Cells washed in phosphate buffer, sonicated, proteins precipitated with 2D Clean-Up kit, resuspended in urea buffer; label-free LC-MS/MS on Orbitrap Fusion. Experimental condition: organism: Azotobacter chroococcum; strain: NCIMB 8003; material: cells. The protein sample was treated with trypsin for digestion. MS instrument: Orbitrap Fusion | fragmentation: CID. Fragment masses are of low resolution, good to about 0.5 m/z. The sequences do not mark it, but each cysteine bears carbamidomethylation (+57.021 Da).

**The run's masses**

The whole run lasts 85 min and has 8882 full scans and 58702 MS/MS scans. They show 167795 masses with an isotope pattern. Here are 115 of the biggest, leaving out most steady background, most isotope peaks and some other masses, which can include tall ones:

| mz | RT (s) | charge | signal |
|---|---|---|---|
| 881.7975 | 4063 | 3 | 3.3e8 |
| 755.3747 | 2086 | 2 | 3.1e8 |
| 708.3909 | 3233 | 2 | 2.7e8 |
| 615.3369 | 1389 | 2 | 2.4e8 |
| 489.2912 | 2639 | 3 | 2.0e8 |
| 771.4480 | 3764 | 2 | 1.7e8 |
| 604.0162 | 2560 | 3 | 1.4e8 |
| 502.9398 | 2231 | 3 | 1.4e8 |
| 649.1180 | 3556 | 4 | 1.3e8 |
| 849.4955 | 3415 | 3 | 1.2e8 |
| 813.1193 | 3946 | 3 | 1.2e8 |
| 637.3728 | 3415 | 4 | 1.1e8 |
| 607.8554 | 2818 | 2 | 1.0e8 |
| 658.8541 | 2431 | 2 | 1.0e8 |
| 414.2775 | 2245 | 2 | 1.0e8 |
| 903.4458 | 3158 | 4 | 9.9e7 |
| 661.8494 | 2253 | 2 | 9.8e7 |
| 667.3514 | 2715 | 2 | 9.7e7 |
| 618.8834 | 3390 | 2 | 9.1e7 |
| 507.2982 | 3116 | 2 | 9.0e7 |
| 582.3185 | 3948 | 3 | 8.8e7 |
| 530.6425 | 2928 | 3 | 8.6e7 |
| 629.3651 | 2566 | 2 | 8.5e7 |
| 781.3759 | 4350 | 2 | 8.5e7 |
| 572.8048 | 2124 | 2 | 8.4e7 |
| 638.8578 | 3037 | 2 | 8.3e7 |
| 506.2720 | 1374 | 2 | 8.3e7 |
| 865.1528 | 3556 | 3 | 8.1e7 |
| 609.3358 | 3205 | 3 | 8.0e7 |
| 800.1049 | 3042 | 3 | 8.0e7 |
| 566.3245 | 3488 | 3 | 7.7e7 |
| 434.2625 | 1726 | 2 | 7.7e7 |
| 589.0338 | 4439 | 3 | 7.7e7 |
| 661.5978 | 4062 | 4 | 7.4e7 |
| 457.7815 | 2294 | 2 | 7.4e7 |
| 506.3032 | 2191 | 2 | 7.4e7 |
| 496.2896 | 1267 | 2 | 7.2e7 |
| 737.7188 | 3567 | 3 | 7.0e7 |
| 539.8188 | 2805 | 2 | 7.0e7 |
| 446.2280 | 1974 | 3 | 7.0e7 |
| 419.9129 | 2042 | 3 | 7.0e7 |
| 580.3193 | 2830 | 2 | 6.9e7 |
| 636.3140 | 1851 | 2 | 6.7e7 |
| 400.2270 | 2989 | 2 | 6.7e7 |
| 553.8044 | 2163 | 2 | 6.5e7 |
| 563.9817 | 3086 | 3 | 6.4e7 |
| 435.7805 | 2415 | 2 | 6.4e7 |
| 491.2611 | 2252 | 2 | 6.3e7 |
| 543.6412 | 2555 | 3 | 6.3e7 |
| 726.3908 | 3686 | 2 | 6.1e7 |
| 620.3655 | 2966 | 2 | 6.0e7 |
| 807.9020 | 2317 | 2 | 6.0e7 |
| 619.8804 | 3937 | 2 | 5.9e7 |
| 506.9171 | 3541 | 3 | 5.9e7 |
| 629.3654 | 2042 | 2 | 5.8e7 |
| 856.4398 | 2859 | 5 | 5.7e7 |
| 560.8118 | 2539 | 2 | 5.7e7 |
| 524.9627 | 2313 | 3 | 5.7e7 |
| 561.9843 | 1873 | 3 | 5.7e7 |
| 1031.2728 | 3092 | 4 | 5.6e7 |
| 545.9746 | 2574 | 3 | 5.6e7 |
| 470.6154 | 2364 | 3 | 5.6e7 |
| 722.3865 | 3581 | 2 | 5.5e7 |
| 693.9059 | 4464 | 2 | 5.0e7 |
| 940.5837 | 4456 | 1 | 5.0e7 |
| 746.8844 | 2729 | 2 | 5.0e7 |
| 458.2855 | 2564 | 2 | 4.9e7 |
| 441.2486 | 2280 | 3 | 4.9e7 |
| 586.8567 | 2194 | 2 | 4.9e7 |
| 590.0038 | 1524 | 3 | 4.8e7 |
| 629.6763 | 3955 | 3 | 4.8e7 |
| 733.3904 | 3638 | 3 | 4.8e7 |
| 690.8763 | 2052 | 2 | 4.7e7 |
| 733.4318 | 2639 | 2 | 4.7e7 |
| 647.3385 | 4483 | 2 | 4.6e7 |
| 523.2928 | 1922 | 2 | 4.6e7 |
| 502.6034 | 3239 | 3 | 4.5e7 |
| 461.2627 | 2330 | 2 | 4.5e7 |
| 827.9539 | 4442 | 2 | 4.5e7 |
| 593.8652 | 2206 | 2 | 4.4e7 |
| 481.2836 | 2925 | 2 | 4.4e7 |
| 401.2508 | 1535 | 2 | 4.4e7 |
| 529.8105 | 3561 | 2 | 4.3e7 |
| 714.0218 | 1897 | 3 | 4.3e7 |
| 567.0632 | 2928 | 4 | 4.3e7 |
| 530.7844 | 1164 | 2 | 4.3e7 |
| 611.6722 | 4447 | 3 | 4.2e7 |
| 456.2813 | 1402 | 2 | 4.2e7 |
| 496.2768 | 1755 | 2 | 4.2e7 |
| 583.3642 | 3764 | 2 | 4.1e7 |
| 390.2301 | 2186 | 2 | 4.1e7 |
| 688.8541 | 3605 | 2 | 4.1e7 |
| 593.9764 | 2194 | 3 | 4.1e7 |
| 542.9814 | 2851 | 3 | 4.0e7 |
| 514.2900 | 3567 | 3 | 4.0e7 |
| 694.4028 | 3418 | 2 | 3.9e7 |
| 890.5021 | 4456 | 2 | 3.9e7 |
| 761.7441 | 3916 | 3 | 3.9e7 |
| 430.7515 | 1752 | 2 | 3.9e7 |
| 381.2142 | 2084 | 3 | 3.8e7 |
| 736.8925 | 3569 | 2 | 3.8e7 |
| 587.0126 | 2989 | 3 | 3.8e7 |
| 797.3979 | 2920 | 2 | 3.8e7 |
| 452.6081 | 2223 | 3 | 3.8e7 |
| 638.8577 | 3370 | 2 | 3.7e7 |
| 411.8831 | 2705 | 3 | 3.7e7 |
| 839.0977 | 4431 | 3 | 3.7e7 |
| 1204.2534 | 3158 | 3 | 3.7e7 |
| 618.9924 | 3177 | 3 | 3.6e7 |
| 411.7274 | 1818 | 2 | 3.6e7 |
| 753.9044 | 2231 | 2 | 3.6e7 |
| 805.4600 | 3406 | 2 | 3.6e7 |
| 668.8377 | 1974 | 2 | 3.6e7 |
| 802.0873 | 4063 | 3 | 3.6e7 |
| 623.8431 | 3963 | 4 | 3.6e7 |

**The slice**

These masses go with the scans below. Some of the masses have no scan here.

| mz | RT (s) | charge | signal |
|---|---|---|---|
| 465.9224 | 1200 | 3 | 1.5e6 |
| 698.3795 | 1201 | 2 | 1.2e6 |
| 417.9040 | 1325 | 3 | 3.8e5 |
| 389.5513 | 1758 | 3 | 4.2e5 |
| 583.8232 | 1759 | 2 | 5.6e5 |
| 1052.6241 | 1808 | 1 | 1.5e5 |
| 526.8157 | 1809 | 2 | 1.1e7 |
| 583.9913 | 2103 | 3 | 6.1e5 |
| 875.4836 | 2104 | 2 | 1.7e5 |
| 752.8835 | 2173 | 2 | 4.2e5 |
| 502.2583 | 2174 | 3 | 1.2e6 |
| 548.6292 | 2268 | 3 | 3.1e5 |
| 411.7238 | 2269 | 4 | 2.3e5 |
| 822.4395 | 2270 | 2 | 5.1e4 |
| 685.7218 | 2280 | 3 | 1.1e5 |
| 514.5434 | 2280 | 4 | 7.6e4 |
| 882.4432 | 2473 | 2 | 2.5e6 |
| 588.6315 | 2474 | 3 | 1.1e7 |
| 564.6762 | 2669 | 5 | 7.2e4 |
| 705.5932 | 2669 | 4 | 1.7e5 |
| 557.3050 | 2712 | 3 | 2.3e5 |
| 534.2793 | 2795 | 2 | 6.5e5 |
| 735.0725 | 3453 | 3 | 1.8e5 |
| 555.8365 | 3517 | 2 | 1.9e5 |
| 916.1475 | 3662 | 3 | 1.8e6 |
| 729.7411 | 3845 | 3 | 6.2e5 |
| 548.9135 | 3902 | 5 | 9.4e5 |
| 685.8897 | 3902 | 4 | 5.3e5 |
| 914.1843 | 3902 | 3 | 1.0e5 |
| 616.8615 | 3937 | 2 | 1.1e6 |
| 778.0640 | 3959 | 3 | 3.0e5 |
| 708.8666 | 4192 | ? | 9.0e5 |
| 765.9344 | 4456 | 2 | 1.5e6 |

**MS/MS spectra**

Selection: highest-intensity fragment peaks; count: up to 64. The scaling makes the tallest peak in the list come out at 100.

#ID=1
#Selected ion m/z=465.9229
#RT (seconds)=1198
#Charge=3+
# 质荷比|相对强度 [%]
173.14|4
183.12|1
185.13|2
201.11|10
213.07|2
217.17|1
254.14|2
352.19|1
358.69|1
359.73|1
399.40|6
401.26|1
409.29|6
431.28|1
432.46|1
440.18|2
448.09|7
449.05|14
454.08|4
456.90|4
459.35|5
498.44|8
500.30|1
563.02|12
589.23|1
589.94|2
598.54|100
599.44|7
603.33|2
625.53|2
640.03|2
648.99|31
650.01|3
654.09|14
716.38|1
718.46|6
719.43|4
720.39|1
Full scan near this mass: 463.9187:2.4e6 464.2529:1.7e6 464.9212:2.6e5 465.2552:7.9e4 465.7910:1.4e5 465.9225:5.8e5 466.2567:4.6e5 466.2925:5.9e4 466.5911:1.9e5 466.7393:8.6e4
Fragment assignments:
449.05: y8^2
498.44: y9^2 +V
563.02: y10^2 +E
598.54: y11^2 +A
648.99: y12^2 +T
201.11: b2 +VT
173.14: a2
Candidate peptides:
- VTAEVVGQGRHDK (prob. 99%)

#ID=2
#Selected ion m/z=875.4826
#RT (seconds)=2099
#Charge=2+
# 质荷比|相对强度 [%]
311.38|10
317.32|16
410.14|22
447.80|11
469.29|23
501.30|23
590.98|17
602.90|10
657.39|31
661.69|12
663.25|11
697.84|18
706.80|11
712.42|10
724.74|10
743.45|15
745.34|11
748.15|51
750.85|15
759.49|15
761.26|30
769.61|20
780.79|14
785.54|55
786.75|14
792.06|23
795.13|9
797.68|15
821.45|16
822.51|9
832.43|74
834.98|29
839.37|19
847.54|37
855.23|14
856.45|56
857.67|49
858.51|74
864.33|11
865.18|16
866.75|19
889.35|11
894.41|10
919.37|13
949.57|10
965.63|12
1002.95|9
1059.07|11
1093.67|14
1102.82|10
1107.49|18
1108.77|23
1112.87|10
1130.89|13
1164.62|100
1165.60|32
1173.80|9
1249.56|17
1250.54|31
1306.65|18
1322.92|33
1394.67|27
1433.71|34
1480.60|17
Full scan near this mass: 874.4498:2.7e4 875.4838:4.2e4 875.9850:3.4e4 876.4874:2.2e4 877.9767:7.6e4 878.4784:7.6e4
Fragment assignments:
317.32: y3 +AAR
501.30: y5 +AL
657.39: y7 +GV
785.54: y8 +Q
856.45: y9 +A
1107.49: y11 +NH
1164.62: y12 +G
1322.92: y14 +SA
748.15: y16^2 +TA
797.68: y17^2 +V
894.41: b10
447.80: b10^2
1093.67: b12 +AQ
1249.56: b14 +GV
1433.71: b16 +AL
410.14: b5-H2O
866.75: precursor-H2O^2
1165.60: y12 isotope
Candidate peptides:
- GVVTASAGNHAQGVALAAR (prob. 99%)

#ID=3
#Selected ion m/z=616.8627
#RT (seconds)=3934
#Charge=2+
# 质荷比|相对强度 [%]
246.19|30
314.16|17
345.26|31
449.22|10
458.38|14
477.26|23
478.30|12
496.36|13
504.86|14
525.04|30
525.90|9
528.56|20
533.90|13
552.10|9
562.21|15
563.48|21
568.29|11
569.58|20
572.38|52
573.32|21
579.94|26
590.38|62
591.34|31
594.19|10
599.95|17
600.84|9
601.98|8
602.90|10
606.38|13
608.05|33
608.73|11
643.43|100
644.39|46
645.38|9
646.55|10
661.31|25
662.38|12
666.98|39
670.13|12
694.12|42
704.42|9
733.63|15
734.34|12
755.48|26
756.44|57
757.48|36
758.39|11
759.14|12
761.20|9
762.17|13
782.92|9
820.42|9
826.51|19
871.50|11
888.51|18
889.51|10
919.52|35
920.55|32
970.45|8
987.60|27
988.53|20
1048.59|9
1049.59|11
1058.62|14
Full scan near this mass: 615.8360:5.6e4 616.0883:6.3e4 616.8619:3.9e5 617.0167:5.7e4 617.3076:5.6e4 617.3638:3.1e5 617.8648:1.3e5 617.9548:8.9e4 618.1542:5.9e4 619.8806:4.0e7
Fragment assignments:
246.19: y2 +AR
345.26: y3 +V
458.38: y4 +L
572.38: y5 +N
643.43: y6 +A
756.44: y7 +I
919.52: y8 +Y
1048.59: y9 +E
525.04: y9^2
314.16: b3 +ALE
477.26: b4 +Y
590.38: b5 +I
661.31: b6 +A
888.51: b8 +NL
987.60: b9 +V
1058.62: b10 +A
871.50: b8-NH3
449.22: a4
608.05: precursor-H2O^2
573.32: y5 isotope
591.34: b5 isotope
644.39: y6 isotope
662.38: b6 isotope
757.48: y7 isotope
889.51: b8 isotope
988.53: b9 isotope
Candidate peptides:
- ALEYIANLVAR (prob. 99%)

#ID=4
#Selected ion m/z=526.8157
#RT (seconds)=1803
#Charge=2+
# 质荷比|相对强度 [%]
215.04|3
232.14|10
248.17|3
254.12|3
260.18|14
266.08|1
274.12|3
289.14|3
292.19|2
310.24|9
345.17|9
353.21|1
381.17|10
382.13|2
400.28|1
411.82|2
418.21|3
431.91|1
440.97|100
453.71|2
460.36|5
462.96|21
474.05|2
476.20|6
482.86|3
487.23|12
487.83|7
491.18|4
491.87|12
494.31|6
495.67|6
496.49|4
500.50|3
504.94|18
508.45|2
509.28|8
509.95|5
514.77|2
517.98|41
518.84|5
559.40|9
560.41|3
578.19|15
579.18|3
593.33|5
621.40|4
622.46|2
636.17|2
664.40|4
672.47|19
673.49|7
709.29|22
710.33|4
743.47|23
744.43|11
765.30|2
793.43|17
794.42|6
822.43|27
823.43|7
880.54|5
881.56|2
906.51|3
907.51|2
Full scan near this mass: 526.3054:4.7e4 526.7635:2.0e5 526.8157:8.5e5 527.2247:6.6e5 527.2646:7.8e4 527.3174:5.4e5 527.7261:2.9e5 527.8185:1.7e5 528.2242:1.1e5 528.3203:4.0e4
Fragment assignments:
260.18: y2 +LK
460.36: y4 +AE
559.40: y5 +V
672.47: y6 +I
743.47: y7 +A
880.54: y8 +H
440.97: y8^2
310.24: b3 +ATH
381.17: b4 +A
494.31: b5 +I
593.33: b6 +V
664.40: b7 +A
793.43: b8 +E
906.51: b9 +L
292.19: b3-H2O
476.20: b5-H2O
517.98: precursor-H2O^2
382.13: b4 isotope
560.41: y5 isotope
673.49: y6 isotope
744.43: y7 isotope
794.42: b8 isotope
881.56: y8 isotope
907.51: b9 isotope
Candidate peptides:
- ATHAIVAELK (prob. 99%)

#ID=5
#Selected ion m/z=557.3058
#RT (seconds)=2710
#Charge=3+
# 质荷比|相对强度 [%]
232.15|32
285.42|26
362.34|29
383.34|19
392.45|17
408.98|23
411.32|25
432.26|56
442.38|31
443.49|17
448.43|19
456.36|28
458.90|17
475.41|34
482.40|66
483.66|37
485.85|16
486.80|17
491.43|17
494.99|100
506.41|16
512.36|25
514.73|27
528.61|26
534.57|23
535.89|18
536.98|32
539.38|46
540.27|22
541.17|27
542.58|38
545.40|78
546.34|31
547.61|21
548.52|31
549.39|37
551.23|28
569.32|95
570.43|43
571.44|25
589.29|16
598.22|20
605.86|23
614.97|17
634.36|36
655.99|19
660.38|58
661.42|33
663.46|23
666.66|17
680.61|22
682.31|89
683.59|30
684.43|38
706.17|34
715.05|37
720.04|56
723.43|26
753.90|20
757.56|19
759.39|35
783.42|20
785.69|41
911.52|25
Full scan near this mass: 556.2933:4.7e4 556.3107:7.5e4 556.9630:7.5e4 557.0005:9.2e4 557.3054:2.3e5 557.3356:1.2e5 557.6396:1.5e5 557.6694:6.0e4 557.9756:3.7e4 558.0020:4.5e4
Fragment assignments:
232.15: y2 +GR
432.26: y4 +AE
569.32: y5 +H
682.31: y6 +L
783.42: y7 +T
392.45: y7^2
911.52: y9 +GA
456.36: y9^2
614.97: y12^2 +FAV
757.56: y15^2 +LGD
442.38: b4
589.29: b5 +F
660.38: b6 +A
759.39: b7 +V
408.98: b8^2 +G
494.99: b10^2 +AT
720.04: b14^2
485.85: b10-H2O^2
570.43: y5 isotope
661.42: b6 isotope
Candidate peptides:
- RLGDFAVGATLHAEGR (prob. 99%)

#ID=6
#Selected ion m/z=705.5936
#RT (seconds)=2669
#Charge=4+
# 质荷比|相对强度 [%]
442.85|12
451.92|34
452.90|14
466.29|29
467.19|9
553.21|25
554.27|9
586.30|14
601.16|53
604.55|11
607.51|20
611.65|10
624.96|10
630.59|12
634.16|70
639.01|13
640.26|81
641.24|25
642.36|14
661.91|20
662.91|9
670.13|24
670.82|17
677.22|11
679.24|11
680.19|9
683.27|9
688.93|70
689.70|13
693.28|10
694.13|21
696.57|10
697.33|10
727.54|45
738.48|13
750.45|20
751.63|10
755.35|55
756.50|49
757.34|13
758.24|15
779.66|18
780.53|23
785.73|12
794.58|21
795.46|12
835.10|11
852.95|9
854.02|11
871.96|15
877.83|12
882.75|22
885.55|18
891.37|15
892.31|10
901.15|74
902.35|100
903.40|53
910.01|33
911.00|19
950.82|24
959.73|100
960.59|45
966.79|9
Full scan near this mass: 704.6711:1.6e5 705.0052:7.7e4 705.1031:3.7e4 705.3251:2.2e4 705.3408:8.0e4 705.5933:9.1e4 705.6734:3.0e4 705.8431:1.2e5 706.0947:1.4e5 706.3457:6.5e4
Fragment assignments:
466.29: y3 +YQR
553.21: y4 +S
640.26: y5 +S
755.35: y6 +D
902.35: y7 +F
794.58: y14^2
891.37: y16^2 +HG
910.01: b16^2
959.73: b17^2 +V
727.54: b19^3 +FD
780.53: b13^2 or y20^3
467.19: y3 isotope
554.27: y4 isotope
641.24: y5 isotope
903.40: y7 isotope
Candidate peptides:
- EDHVRTHYHGTLIDGSVFDSSYQR (prob. 90%)

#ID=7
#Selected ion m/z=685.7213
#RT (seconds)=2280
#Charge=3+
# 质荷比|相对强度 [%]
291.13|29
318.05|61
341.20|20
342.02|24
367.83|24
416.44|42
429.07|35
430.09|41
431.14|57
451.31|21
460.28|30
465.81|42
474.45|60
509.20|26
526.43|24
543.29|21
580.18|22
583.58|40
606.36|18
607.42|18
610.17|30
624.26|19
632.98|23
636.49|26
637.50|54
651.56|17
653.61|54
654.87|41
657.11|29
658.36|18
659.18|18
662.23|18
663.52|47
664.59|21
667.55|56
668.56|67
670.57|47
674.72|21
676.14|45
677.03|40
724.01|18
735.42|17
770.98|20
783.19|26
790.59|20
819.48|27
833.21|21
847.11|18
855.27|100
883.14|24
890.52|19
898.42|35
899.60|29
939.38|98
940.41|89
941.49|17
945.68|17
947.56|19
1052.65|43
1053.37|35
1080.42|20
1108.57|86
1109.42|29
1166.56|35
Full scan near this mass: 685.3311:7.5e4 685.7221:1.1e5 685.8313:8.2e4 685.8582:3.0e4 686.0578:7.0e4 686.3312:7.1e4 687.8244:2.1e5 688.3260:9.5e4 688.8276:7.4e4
Fragment assignments:
735.42: y7
898.42: y8 +Y
1108.57: y10 +PL
668.56: y12^2 +VQ
662.23: y18^3
341.20: b3 +ARL
526.43: b5 +GK
819.48: b8 +PPV
947.56: b9 +Q
474.45: b9^2
855.27: b16^2
890.52: b17^2 +A
606.36: b6-NH3
1109.42: y10 isotope
Candidate peptides:
- ARLGKPPVQPLYTTADAEK (prob. 99%)

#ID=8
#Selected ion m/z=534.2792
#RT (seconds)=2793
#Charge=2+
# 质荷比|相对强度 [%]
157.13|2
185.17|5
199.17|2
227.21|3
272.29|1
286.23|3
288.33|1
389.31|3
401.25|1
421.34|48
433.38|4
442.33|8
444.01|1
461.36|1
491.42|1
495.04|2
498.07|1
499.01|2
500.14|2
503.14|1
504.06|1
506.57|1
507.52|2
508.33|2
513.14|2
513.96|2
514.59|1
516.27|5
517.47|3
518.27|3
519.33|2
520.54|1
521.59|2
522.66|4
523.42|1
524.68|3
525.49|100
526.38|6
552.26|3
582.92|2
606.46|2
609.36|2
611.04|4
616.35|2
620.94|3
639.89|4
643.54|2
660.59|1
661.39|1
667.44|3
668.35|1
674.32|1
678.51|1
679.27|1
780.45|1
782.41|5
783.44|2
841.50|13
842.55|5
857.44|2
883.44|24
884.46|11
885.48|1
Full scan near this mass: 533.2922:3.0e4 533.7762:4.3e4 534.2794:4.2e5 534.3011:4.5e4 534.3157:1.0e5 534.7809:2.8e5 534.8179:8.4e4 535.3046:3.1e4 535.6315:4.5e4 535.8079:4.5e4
Fragment assignments:
389.31: y3 +TLR
552.26: y4 +Y
667.44: y5 +D
782.41: y6 +D
883.44: y7 +T
442.33: y7^2
185.17: b2 +AL
286.23: b3 +T
516.27: b5 +DD
525.49: precursor-H2O^2
668.35: y5 isotope
783.44: y6 isotope
884.46: y7 isotope
Candidate peptides:
- ALTDDYTLR (prob. 99%)

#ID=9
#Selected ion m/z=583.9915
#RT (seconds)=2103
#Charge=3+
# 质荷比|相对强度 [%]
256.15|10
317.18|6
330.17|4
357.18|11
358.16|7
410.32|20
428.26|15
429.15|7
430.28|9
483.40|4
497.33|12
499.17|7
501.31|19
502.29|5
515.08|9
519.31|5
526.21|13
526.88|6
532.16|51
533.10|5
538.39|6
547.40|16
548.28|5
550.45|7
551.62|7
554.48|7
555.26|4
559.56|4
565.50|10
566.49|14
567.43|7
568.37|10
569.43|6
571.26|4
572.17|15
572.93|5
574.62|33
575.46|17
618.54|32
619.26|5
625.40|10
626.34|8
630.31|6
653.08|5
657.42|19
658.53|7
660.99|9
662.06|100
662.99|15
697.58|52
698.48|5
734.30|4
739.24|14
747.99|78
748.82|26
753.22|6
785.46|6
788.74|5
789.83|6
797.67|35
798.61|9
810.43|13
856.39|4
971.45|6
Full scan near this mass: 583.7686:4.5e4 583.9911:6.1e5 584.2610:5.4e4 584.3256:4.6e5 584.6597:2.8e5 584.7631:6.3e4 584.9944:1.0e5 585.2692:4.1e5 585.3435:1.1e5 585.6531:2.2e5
Same neutral mass as scan 2, at another charge and at about the same time. The peaks in common include that scan's y3, y5, y7, y8, y16^2 and y17^2.
Fragment assignments:
317.18: y3 +AAR
430.28: y4 +L
501.31: y5 +A
657.42: y7 +GV
785.46: y8 +Q
554.48: y11^2 +NHA
618.54: y13^2 +AG
662.06: y14^2 +S
697.58: y15^2 +A
747.99: y16^2 +T
797.67: y17^2 +V
532.16: y17^3
256.15: b3 +GVV
357.18: b4 +T
428.26: b5 +A
547.40: b12^2
660.99: b15^2 +GVA
410.32: b5-H2O
568.37: b7-H2O
497.33: y10^2 or b6-H2O
625.40: b14^2 or b8-H2O
502.29: y5 isotope
658.53: y7 isotope
Candidate peptides:
- GVVTASAGNHAQGVALAAR (prob. 99%)

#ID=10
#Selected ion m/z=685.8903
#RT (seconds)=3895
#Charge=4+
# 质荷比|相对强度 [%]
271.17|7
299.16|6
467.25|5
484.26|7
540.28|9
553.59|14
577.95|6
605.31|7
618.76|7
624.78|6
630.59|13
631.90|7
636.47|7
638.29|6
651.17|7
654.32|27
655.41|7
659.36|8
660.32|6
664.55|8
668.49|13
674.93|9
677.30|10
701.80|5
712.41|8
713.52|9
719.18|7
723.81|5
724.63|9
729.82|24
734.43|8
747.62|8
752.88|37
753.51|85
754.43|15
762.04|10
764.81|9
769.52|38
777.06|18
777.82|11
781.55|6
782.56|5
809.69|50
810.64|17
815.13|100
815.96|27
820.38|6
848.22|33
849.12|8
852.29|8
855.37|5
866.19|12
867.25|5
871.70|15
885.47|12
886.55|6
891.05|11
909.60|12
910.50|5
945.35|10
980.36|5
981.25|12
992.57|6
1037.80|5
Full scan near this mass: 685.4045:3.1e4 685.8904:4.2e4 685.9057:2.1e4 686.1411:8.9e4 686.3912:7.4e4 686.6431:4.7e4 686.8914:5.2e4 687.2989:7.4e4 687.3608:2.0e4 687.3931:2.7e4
Fragment assignments:
753.51: y6
631.90: y10^2
724.63: y12^2 +GQ
752.88: y13^2 +G
809.69: y14^2 +L
540.28: y14^3
866.19: y15^2 +I
909.60: y16^2 +S
945.35: y17^2 +A
630.59: y17^3
654.32: y18^3 +A
777.06: y22^3
815.13: y23^3 +N
871.70: y25^3 +AV
299.16: b4
484.26: b6 +NA
668.49: b8 +AL
781.55: b9 +L
852.29: b10 +A
467.25: b6-NH3
992.57: b12-H2O
553.59: b13-H2O^2
848.22: b19-H2O^2 or y24^3
754.43: y6 isotope
Candidate peptides:
- AGAVNAALLAASILGGQHPQFHEALKR (prob. 99%)

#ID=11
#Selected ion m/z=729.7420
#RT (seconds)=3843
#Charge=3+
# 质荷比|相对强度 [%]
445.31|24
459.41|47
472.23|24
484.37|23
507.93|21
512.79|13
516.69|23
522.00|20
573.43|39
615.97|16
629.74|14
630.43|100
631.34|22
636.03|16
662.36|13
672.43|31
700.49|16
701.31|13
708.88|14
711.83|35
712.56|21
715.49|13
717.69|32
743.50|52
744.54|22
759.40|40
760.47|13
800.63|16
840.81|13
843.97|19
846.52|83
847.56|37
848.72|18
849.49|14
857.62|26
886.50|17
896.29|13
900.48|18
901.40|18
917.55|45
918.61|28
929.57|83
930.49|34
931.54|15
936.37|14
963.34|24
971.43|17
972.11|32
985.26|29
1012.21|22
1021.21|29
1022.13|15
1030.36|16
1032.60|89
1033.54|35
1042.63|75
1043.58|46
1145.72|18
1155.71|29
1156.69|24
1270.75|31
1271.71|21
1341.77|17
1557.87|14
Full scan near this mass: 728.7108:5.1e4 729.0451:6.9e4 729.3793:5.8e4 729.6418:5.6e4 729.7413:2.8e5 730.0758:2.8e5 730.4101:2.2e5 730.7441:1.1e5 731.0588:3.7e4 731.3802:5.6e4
Fragment assignments:
445.31: y5
573.43: y6 +K
630.43: y7 +G
759.40: y8 +E
846.52: y9 +S
917.55: y10 +A
459.41: y10^2
1032.60: y11 +D
516.69: y11^2
1145.72: y12 +L
985.26: y20^2
672.43: b6
743.50: b7 +A
800.63: b8 +G
929.57: b9 +E
1042.63: b10 +L
522.00: b10^2
1155.71: b11 +L
1270.75: b12 +D
636.03: b12^2
1341.77: b13 +A
1557.87: b15 +SE
936.37: b19^2
971.43: b20^2 +A
1021.21: b21^2 +V
507.93: y11-H2O^2
1012.21: b21-H2O^2
900.48: b18^2 or y10-NH3
631.34: y7 isotope
744.54: b7 isotope
760.47: y8 isotope
847.56: y9 isotope
918.61: y10 isotope
930.49: b9 isotope
1033.54: y11 isotope
1043.58: b10 isotope
1156.69: b11 isotope
1271.71: b12 isotope
Candidate peptides:
- SMALRLAGELLDASEGKGAAVK (prob. 99%)

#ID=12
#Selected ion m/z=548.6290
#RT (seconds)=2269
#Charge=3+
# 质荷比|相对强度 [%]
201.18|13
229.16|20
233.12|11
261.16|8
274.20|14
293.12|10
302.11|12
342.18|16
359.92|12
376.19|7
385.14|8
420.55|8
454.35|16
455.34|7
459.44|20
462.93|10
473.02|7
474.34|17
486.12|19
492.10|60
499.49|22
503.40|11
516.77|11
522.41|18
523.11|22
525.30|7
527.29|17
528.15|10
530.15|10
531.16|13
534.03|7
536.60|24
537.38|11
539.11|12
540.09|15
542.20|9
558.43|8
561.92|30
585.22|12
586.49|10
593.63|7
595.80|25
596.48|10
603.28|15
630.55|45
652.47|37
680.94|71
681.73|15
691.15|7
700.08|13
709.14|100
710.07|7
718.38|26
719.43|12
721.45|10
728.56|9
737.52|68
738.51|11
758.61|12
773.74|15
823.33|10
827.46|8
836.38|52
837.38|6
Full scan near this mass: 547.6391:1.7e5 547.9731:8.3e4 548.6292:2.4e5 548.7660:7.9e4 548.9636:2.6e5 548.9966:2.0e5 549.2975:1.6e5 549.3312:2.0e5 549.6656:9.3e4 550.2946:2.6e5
Fragment assignments:
474.34: y4
603.28: y5 +E
718.38: y6 +D
561.92: y10^2
630.55: y11^2 +H
680.94: y12^2 +T
737.52: y13^2 +L
492.10: y13^3
385.14: b4
522.41: b5 +H
827.46: b8 +GFT
719.43: y6 isotope
Candidate peptides:
- GLLTHGFTVDENGRK (prob. 99%)

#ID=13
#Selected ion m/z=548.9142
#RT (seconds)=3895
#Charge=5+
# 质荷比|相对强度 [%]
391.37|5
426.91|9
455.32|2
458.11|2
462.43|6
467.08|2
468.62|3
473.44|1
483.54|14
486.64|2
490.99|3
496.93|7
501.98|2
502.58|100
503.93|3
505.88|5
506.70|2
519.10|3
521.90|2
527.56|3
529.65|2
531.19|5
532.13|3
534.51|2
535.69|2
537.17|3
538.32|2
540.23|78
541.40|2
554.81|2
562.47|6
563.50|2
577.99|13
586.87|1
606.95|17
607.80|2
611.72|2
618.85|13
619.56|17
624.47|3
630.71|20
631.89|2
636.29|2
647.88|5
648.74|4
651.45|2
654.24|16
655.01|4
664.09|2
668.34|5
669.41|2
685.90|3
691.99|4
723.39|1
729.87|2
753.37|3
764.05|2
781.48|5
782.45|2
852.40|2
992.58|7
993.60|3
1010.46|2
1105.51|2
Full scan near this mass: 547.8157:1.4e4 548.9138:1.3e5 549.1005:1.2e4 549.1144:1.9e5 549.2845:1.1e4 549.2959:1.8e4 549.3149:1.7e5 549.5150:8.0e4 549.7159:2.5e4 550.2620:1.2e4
The same neutral mass as scan 10, in a different charge state and at about the same time. Recurring here: that scan's b8, b9, b10, y14^3, y17^3 and y18^3.
Fragment assignments:
502.58: y13^3
540.23: y14^3 +L
577.99: y15^3 +I
606.95: y16^3 +S
630.71: y17^3 +A
654.24: y18^3 +A
668.34: b8
781.48: b9 +L
852.40: b10 +A
426.91: b10^2
562.47: b13^2 +ASI
618.85: b14^2 +L
992.58: b12-H2O
669.41: b8 isotope
782.45: b9 isotope
Candidate peptides:
- AGAVNAALLAASILGGQHPQFHEALKR (prob. 90%)

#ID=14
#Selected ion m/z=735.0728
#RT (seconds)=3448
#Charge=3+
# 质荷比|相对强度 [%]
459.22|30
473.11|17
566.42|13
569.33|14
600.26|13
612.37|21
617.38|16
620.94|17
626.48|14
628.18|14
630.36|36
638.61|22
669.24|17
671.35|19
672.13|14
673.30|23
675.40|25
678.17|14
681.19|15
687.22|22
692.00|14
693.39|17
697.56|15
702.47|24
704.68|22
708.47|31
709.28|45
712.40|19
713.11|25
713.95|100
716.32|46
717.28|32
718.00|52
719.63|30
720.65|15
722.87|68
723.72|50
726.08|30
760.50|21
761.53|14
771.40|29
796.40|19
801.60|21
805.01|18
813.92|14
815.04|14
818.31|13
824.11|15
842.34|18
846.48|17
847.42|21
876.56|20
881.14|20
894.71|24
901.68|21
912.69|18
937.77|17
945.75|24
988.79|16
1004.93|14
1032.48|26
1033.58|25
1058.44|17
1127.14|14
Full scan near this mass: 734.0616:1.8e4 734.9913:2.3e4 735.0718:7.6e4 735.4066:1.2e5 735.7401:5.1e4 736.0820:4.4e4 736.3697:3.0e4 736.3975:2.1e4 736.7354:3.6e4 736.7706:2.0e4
Against scan 11, this peptide measures about 15.99 Da heavier. Recurring here: that scan's y7, y9 and y11.
Fragment assignments:
630.36: y7
846.48: y9 +SE
1032.48: y11 +DA
815.04: y17^2
612.37: y7-H2O
713.95: b14-H2O^2 or y15-H2O^2
722.87: y15^2 or b14^2
1058.44: b10 or y21^2
Candidate peptides:
- SM[+15.9949]ALRLAGELLDASEGKGAAVK (prob. 90%)

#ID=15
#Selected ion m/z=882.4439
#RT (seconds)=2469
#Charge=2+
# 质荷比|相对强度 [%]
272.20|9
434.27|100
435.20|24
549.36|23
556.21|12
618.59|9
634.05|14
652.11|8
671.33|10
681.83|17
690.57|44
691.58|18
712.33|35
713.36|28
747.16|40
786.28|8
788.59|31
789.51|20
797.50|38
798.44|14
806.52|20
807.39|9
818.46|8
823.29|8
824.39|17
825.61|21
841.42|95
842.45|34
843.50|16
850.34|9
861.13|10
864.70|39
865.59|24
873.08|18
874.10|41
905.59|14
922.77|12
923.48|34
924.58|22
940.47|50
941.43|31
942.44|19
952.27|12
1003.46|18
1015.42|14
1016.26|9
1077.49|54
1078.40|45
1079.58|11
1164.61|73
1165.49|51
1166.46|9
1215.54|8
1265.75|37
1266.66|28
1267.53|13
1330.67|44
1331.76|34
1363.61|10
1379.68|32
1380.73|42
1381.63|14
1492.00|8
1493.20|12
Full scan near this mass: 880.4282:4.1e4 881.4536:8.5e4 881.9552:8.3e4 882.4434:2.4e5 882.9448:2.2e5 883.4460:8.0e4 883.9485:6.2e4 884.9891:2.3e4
Fragment assignments:
434.27: y4
549.36: y5 +D
712.33: y6 +Y
841.42: y7 +E
940.47: y8 +V
1077.49: y9 +H
1164.61: y10 +S
1265.75: y11 +T
1379.68: y12 +N
690.57: y12^2
747.16: y13^2 +I
797.50: y14^2 +T
272.20: b3 +GIT
923.48: b9
1215.54: b11 +EY
1330.67: b12 +D
806.52: b8-H2O
905.59: b9-H2O
824.39: b8 or y7-NH3
435.20: y4 isotope
842.45: y7 isotope
924.58: b9 isotope
941.43: y8 isotope
1078.40: y9 isotope
1165.49: y10 isotope
1266.66: y11 isotope
1331.76: b12 isotope
Candidate peptides:
- GITINTSHVEYDSATR (prob. 99%)

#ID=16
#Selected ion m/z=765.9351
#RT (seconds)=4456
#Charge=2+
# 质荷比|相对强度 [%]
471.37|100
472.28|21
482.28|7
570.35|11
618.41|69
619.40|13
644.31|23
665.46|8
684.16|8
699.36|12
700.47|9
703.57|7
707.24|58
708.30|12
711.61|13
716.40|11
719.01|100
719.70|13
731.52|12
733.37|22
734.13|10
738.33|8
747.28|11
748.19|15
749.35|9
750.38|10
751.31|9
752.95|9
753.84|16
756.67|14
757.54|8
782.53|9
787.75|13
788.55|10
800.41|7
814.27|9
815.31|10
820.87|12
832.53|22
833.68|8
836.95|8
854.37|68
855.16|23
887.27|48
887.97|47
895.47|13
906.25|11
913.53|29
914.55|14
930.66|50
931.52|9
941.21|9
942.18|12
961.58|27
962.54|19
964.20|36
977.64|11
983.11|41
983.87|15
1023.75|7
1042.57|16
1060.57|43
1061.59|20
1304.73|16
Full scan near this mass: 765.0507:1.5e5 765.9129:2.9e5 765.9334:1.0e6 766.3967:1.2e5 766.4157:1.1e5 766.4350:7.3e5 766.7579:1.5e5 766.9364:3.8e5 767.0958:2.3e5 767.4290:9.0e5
Fragment assignments:
471.37: y4
618.41: y5 +F
731.52: y6 +L
832.53: y7 +T
961.58: y8 +E
1304.73: y11 +DEV
570.35: b5
699.36: b6 +E
800.41: b7 +T
913.53: b8 +L
782.53: b7-H2O
895.47: b8-H2O
1042.57: b9-H2O
1060.57: y9 or b9
472.28: y4 isotope
619.40: y5 isotope
833.68: y7 isotope
914.55: b8 isotope
962.54: y8 isotope
Candidate peptides:
- LIDEVETLFPLNK (prob. 99%)

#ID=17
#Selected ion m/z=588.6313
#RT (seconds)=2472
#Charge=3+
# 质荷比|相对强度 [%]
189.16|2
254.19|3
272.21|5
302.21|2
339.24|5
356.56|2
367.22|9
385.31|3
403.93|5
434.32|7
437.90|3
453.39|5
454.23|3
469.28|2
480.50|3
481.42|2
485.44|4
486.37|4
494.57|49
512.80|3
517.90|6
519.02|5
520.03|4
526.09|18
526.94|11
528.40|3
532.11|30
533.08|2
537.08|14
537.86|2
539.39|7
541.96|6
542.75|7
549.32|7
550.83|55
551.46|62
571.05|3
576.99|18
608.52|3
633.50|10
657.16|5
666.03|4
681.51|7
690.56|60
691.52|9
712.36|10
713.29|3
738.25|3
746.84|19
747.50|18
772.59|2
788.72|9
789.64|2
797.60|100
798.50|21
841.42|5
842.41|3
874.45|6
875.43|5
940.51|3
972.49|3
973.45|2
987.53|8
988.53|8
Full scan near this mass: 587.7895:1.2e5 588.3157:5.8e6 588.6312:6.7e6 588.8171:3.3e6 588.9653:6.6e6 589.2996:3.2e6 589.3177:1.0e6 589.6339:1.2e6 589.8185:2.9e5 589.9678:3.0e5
The same neutral mass as scan 15, at another charge and at about the same time. Recurring here: scan 15's y4, y5, y6, y7, y8, y12^2, y13^2 and y14^2.
Fragment assignments:
434.32: y4
549.32: y5 +D
712.36: y6 +Y
841.42: y7 +E
940.51: y8 +V
539.39: y9^2 +H
633.50: y11^2 +TS
690.56: y12^2 +N
746.84: y13^2 +I
797.60: y14^2 +T
272.21: b3 +GIT
385.31: b4 +I
608.52: b11^2
666.03: b12^2 +D
254.19: b3-H2O
367.22: b4-H2O
532.11: y14^3 or y5-NH3
788.72: y14-H2O^2 or y14-NH3^2
713.29: y6 isotope
842.41: y7 isotope
Candidate peptides:
- GITINTSHVEYDSATR (prob. 99%)

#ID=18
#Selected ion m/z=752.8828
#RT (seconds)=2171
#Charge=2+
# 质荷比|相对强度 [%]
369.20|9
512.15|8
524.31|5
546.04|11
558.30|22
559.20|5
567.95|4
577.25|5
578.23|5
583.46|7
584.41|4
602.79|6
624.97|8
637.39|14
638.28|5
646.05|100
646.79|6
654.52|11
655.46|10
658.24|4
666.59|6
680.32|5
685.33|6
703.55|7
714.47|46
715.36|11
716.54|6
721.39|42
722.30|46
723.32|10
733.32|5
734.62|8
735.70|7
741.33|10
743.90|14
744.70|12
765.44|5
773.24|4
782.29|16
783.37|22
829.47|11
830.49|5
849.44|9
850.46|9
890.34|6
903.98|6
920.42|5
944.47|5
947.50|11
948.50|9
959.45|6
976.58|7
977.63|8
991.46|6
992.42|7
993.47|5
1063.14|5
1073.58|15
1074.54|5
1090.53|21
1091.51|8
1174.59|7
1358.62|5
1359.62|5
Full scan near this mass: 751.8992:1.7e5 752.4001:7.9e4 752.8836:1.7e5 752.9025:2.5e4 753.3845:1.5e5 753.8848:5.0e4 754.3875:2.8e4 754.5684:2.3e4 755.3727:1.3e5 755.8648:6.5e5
Fragment assignments:
558.30: y5
714.47: y6 +R
829.47: y7 +D
976.58: y8 +F
1090.53: y9 +N
546.04: y9^2
646.05: y11^2 +SI
703.55: y12^2 +D
947.50: b8
1358.62: b12
959.45: y8-NH3
1073.58: y9-NH3
512.15: b5-NH3
743.90: precursor-H2O^2
559.20: y5 isotope
715.36: y6 isotope
830.49: y7 isotope
1074.54: y9-NH3 isotope
1091.51: y9 isotope
1359.62: b12 isotope
Candidate peptides:
- VDSINFDRPENAK (prob. 99%)

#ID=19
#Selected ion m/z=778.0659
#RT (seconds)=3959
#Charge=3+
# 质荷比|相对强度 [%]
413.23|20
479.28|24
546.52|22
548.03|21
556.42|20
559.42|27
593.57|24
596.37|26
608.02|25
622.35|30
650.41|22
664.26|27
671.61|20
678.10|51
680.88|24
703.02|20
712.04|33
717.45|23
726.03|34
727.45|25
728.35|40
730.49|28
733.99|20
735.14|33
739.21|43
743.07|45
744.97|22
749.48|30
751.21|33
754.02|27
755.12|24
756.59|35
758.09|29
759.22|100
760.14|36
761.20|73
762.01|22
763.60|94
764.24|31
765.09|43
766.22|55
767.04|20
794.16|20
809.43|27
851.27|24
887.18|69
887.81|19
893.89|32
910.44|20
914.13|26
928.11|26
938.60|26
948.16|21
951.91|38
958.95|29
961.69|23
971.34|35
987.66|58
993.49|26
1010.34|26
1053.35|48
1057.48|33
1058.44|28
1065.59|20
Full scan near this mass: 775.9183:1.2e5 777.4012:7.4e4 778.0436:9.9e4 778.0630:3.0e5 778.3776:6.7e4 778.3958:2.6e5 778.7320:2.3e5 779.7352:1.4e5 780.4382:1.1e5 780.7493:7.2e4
Fragment assignments: no assignments
Candidate peptides: no reliable match

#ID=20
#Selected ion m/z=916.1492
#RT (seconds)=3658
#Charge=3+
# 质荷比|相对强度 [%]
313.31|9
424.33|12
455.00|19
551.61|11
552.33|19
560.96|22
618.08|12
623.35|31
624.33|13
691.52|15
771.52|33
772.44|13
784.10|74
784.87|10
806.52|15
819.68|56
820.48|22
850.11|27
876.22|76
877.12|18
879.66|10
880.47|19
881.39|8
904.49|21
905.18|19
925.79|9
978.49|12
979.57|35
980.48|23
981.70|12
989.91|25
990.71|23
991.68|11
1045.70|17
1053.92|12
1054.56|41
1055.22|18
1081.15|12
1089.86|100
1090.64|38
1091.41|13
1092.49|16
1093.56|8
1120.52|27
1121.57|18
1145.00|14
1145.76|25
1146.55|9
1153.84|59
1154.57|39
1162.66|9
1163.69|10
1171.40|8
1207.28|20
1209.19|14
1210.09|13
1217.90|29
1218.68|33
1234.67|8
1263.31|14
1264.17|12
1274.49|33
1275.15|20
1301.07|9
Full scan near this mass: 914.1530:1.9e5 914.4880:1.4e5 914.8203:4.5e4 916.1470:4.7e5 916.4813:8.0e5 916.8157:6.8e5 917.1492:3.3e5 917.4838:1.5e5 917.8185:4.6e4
Fragment assignments:
771.52: y8
455.00: y9^2 +H
1120.52: y11 +PD
560.96: y11^2
1234.67: y12 +N
691.52: y13^2 +F
784.10: y15^2 +GQ
819.68: y16^2 +A
876.22: y17^2 +L
925.79: y18^2 +V
989.91: y19^2 +E
1053.92: y20^2 +Q
1089.86: y21^2 +A
1153.84: y22^2 +Q
1217.90: y23^2 +Q
1274.49: y24^2 +L
850.11: y24^3
313.31: b3 +QAL
552.33: b5-NH3
623.35: b6-NH3
880.47: b8-NH3
978.49: b9-H2O
1162.66: b11-H2O
1163.69: b11-NH3
1263.31: b24-H2O^2
979.57: b18-H2O^2 or b9-NH3
624.33: b6-NH3 isotope
772.44: y8 isotope
881.39: b8-NH3 isotope
1121.57: y11 isotope
Candidate peptides:
- QALQQAQEVLAGQFNPDHPQSAALGK (prob. 99%)

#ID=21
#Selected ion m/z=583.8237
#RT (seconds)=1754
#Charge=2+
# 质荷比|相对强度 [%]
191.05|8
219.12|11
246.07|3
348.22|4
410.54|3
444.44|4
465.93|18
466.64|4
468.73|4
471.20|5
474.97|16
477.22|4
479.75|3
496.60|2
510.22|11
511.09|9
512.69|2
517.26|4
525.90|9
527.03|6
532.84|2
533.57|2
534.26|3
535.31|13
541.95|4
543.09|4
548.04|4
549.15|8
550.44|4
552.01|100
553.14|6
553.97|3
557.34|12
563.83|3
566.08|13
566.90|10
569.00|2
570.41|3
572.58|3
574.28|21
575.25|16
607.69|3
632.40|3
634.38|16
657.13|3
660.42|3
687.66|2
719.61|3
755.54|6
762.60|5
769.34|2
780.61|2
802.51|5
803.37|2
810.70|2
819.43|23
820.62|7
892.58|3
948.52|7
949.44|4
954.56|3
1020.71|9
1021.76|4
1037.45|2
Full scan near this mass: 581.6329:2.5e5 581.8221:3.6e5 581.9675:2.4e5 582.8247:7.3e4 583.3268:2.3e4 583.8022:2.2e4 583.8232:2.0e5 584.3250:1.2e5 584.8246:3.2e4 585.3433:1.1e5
Fragment assignments:
535.31: y4
634.38: y5 +V
819.43: y7 +GK
948.52: y8 +E
474.97: y8^2
510.22: y9^2 +A
219.12: b2 +FA
348.22: b3 +E
632.40: b6 +GKV
892.58: b8 +M[+15.9949]L
1020.71: b9 +Q
517.26: y4-H2O
802.51: y7-NH3
465.93: y8-H2O^2
191.05: a2
803.37: y7-NH3 isotope
820.62: y7 isotope
949.44: y8 isotope
1021.76: b9 isotope
Candidate peptides:
- FAEGKVM[+15.9949]LQK (prob. 99%)

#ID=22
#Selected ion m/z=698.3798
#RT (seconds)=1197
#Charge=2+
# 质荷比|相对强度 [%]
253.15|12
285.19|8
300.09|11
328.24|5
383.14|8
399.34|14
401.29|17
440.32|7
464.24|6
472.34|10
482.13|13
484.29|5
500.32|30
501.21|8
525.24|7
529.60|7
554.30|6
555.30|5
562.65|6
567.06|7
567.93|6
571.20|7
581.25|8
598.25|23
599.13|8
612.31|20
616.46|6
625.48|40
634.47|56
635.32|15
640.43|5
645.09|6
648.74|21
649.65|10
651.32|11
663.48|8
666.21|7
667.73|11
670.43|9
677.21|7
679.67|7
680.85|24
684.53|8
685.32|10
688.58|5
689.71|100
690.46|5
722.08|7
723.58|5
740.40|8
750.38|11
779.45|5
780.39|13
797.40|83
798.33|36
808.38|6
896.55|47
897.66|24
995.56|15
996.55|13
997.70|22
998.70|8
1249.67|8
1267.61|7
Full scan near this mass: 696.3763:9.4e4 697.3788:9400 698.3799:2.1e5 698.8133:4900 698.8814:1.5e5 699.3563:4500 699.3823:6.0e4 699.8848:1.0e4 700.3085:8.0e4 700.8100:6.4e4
Fragment assignments:
399.34: y3 +HDK
612.31: y5 +GR
740.40: y6 +Q
797.40: y7 +G
896.55: y8 +V
995.56: y9 +V
401.29: b4
500.32: b5 +V
997.70: b10
1249.67: b12 +HD
625.48: b12^2
779.45: y7-H2O
780.39: y7-NH3
383.14: b4-H2O
472.34: a5
689.71: precursor-H2O^2
501.21: b5 isotope
798.33: y7 isotope
897.66: y8 isotope
998.70: b10 isotope
Candidate peptides:
- VTAEVVGQGRHDK (prob. 99%)

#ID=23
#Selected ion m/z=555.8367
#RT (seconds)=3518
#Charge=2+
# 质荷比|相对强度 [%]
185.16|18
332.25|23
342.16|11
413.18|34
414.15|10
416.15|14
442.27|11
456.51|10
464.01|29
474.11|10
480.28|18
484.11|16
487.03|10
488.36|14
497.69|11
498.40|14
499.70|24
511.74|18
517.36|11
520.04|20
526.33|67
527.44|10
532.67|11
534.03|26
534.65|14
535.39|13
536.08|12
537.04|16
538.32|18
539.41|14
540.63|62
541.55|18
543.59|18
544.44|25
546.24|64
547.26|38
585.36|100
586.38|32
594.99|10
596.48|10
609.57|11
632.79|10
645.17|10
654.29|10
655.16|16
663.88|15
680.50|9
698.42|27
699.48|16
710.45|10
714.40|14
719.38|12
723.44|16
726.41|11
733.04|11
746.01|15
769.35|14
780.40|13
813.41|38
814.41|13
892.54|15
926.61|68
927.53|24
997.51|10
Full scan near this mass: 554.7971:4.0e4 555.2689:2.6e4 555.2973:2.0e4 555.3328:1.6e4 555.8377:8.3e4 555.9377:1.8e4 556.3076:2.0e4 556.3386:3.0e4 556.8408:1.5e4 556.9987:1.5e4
Fragment assignments:
332.25: y3 +ANK
488.36: y5 +GV
585.36: y6 +P
698.42: y7 +L
813.41: y8 +D
926.61: y9 +L
464.01: y9^2
997.51: y10 +A
185.16: b2 +IA
413.18: b4 +LD
526.33: b5 +L
680.50: b7 +PG
414.15: b4 isotope
527.44: b5 isotope
586.38: y6 isotope
699.48: y7 isotope
814.41: y8 isotope
927.53: y9 isotope
Candidate peptides:
- IALDLPGVANK (prob. 99%)

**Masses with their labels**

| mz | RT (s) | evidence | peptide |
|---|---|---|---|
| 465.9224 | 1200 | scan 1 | VTAEVVGQGRHDK |
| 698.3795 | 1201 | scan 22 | VTAEVVGQGRHDK |
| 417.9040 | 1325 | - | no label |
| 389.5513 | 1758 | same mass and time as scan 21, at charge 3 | FAEGKVM[+15.9949]LQK |
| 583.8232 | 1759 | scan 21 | FAEGKVM[+15.9949]LQK |
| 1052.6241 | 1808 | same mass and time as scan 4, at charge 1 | ATHAIVAELK |
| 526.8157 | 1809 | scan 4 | ATHAIVAELK |
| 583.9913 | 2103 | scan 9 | GVVTASAGNHAQGVALAAR |
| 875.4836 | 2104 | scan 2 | GVVTASAGNHAQGVALAAR |
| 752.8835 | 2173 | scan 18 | VDSINFDRPENAK |
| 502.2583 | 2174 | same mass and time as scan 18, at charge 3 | VDSINFDRPENAK |
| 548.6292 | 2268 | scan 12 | GLLTHGFTVDENGRK |
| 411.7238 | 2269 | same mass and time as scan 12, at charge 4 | GLLTHGFTVDENGRK |
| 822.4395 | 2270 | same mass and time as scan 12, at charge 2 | GLLTHGFTVDENGRK |
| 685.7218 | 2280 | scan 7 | ARLGKPPVQPLYTTADAEK |
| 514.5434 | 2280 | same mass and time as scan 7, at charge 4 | ARLGKPPVQPLYTTADAEK |
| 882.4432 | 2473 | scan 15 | GITINTSHVEYDSATR |
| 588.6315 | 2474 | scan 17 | GITINTSHVEYDSATR |
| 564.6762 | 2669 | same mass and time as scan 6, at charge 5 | EDHVRTHYHGTLIDGSVFDSSYQR |
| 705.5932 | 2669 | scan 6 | EDHVRTHYHGTLIDGSVFDSSYQR |
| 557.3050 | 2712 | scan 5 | RLGDFAVGATLHAEGR |
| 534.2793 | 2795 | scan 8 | ALTDDYTLR |
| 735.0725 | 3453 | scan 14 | SM[+15.9949]ALRLAGELLDASEGKGAAVK |
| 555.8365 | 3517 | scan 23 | IALDLPGVANK |
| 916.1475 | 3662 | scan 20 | QALQQAQEVLAGQFNPDHPQSAALGK |
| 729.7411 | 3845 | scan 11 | SMALRLAGELLDASEGKGAAVK |
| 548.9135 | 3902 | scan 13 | AGAVNAALLAASILGGQHPQFHEALKR |
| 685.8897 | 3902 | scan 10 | AGAVNAALLAASILGGQHPQFHEALKR |
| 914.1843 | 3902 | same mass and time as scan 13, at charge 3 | AGAVNAALLAASILGGQHPQFHEALKR |
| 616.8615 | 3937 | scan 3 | ALEYIANLVAR |
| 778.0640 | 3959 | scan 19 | no label |
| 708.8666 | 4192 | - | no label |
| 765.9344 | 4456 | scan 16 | LIDEVETLFPLNK |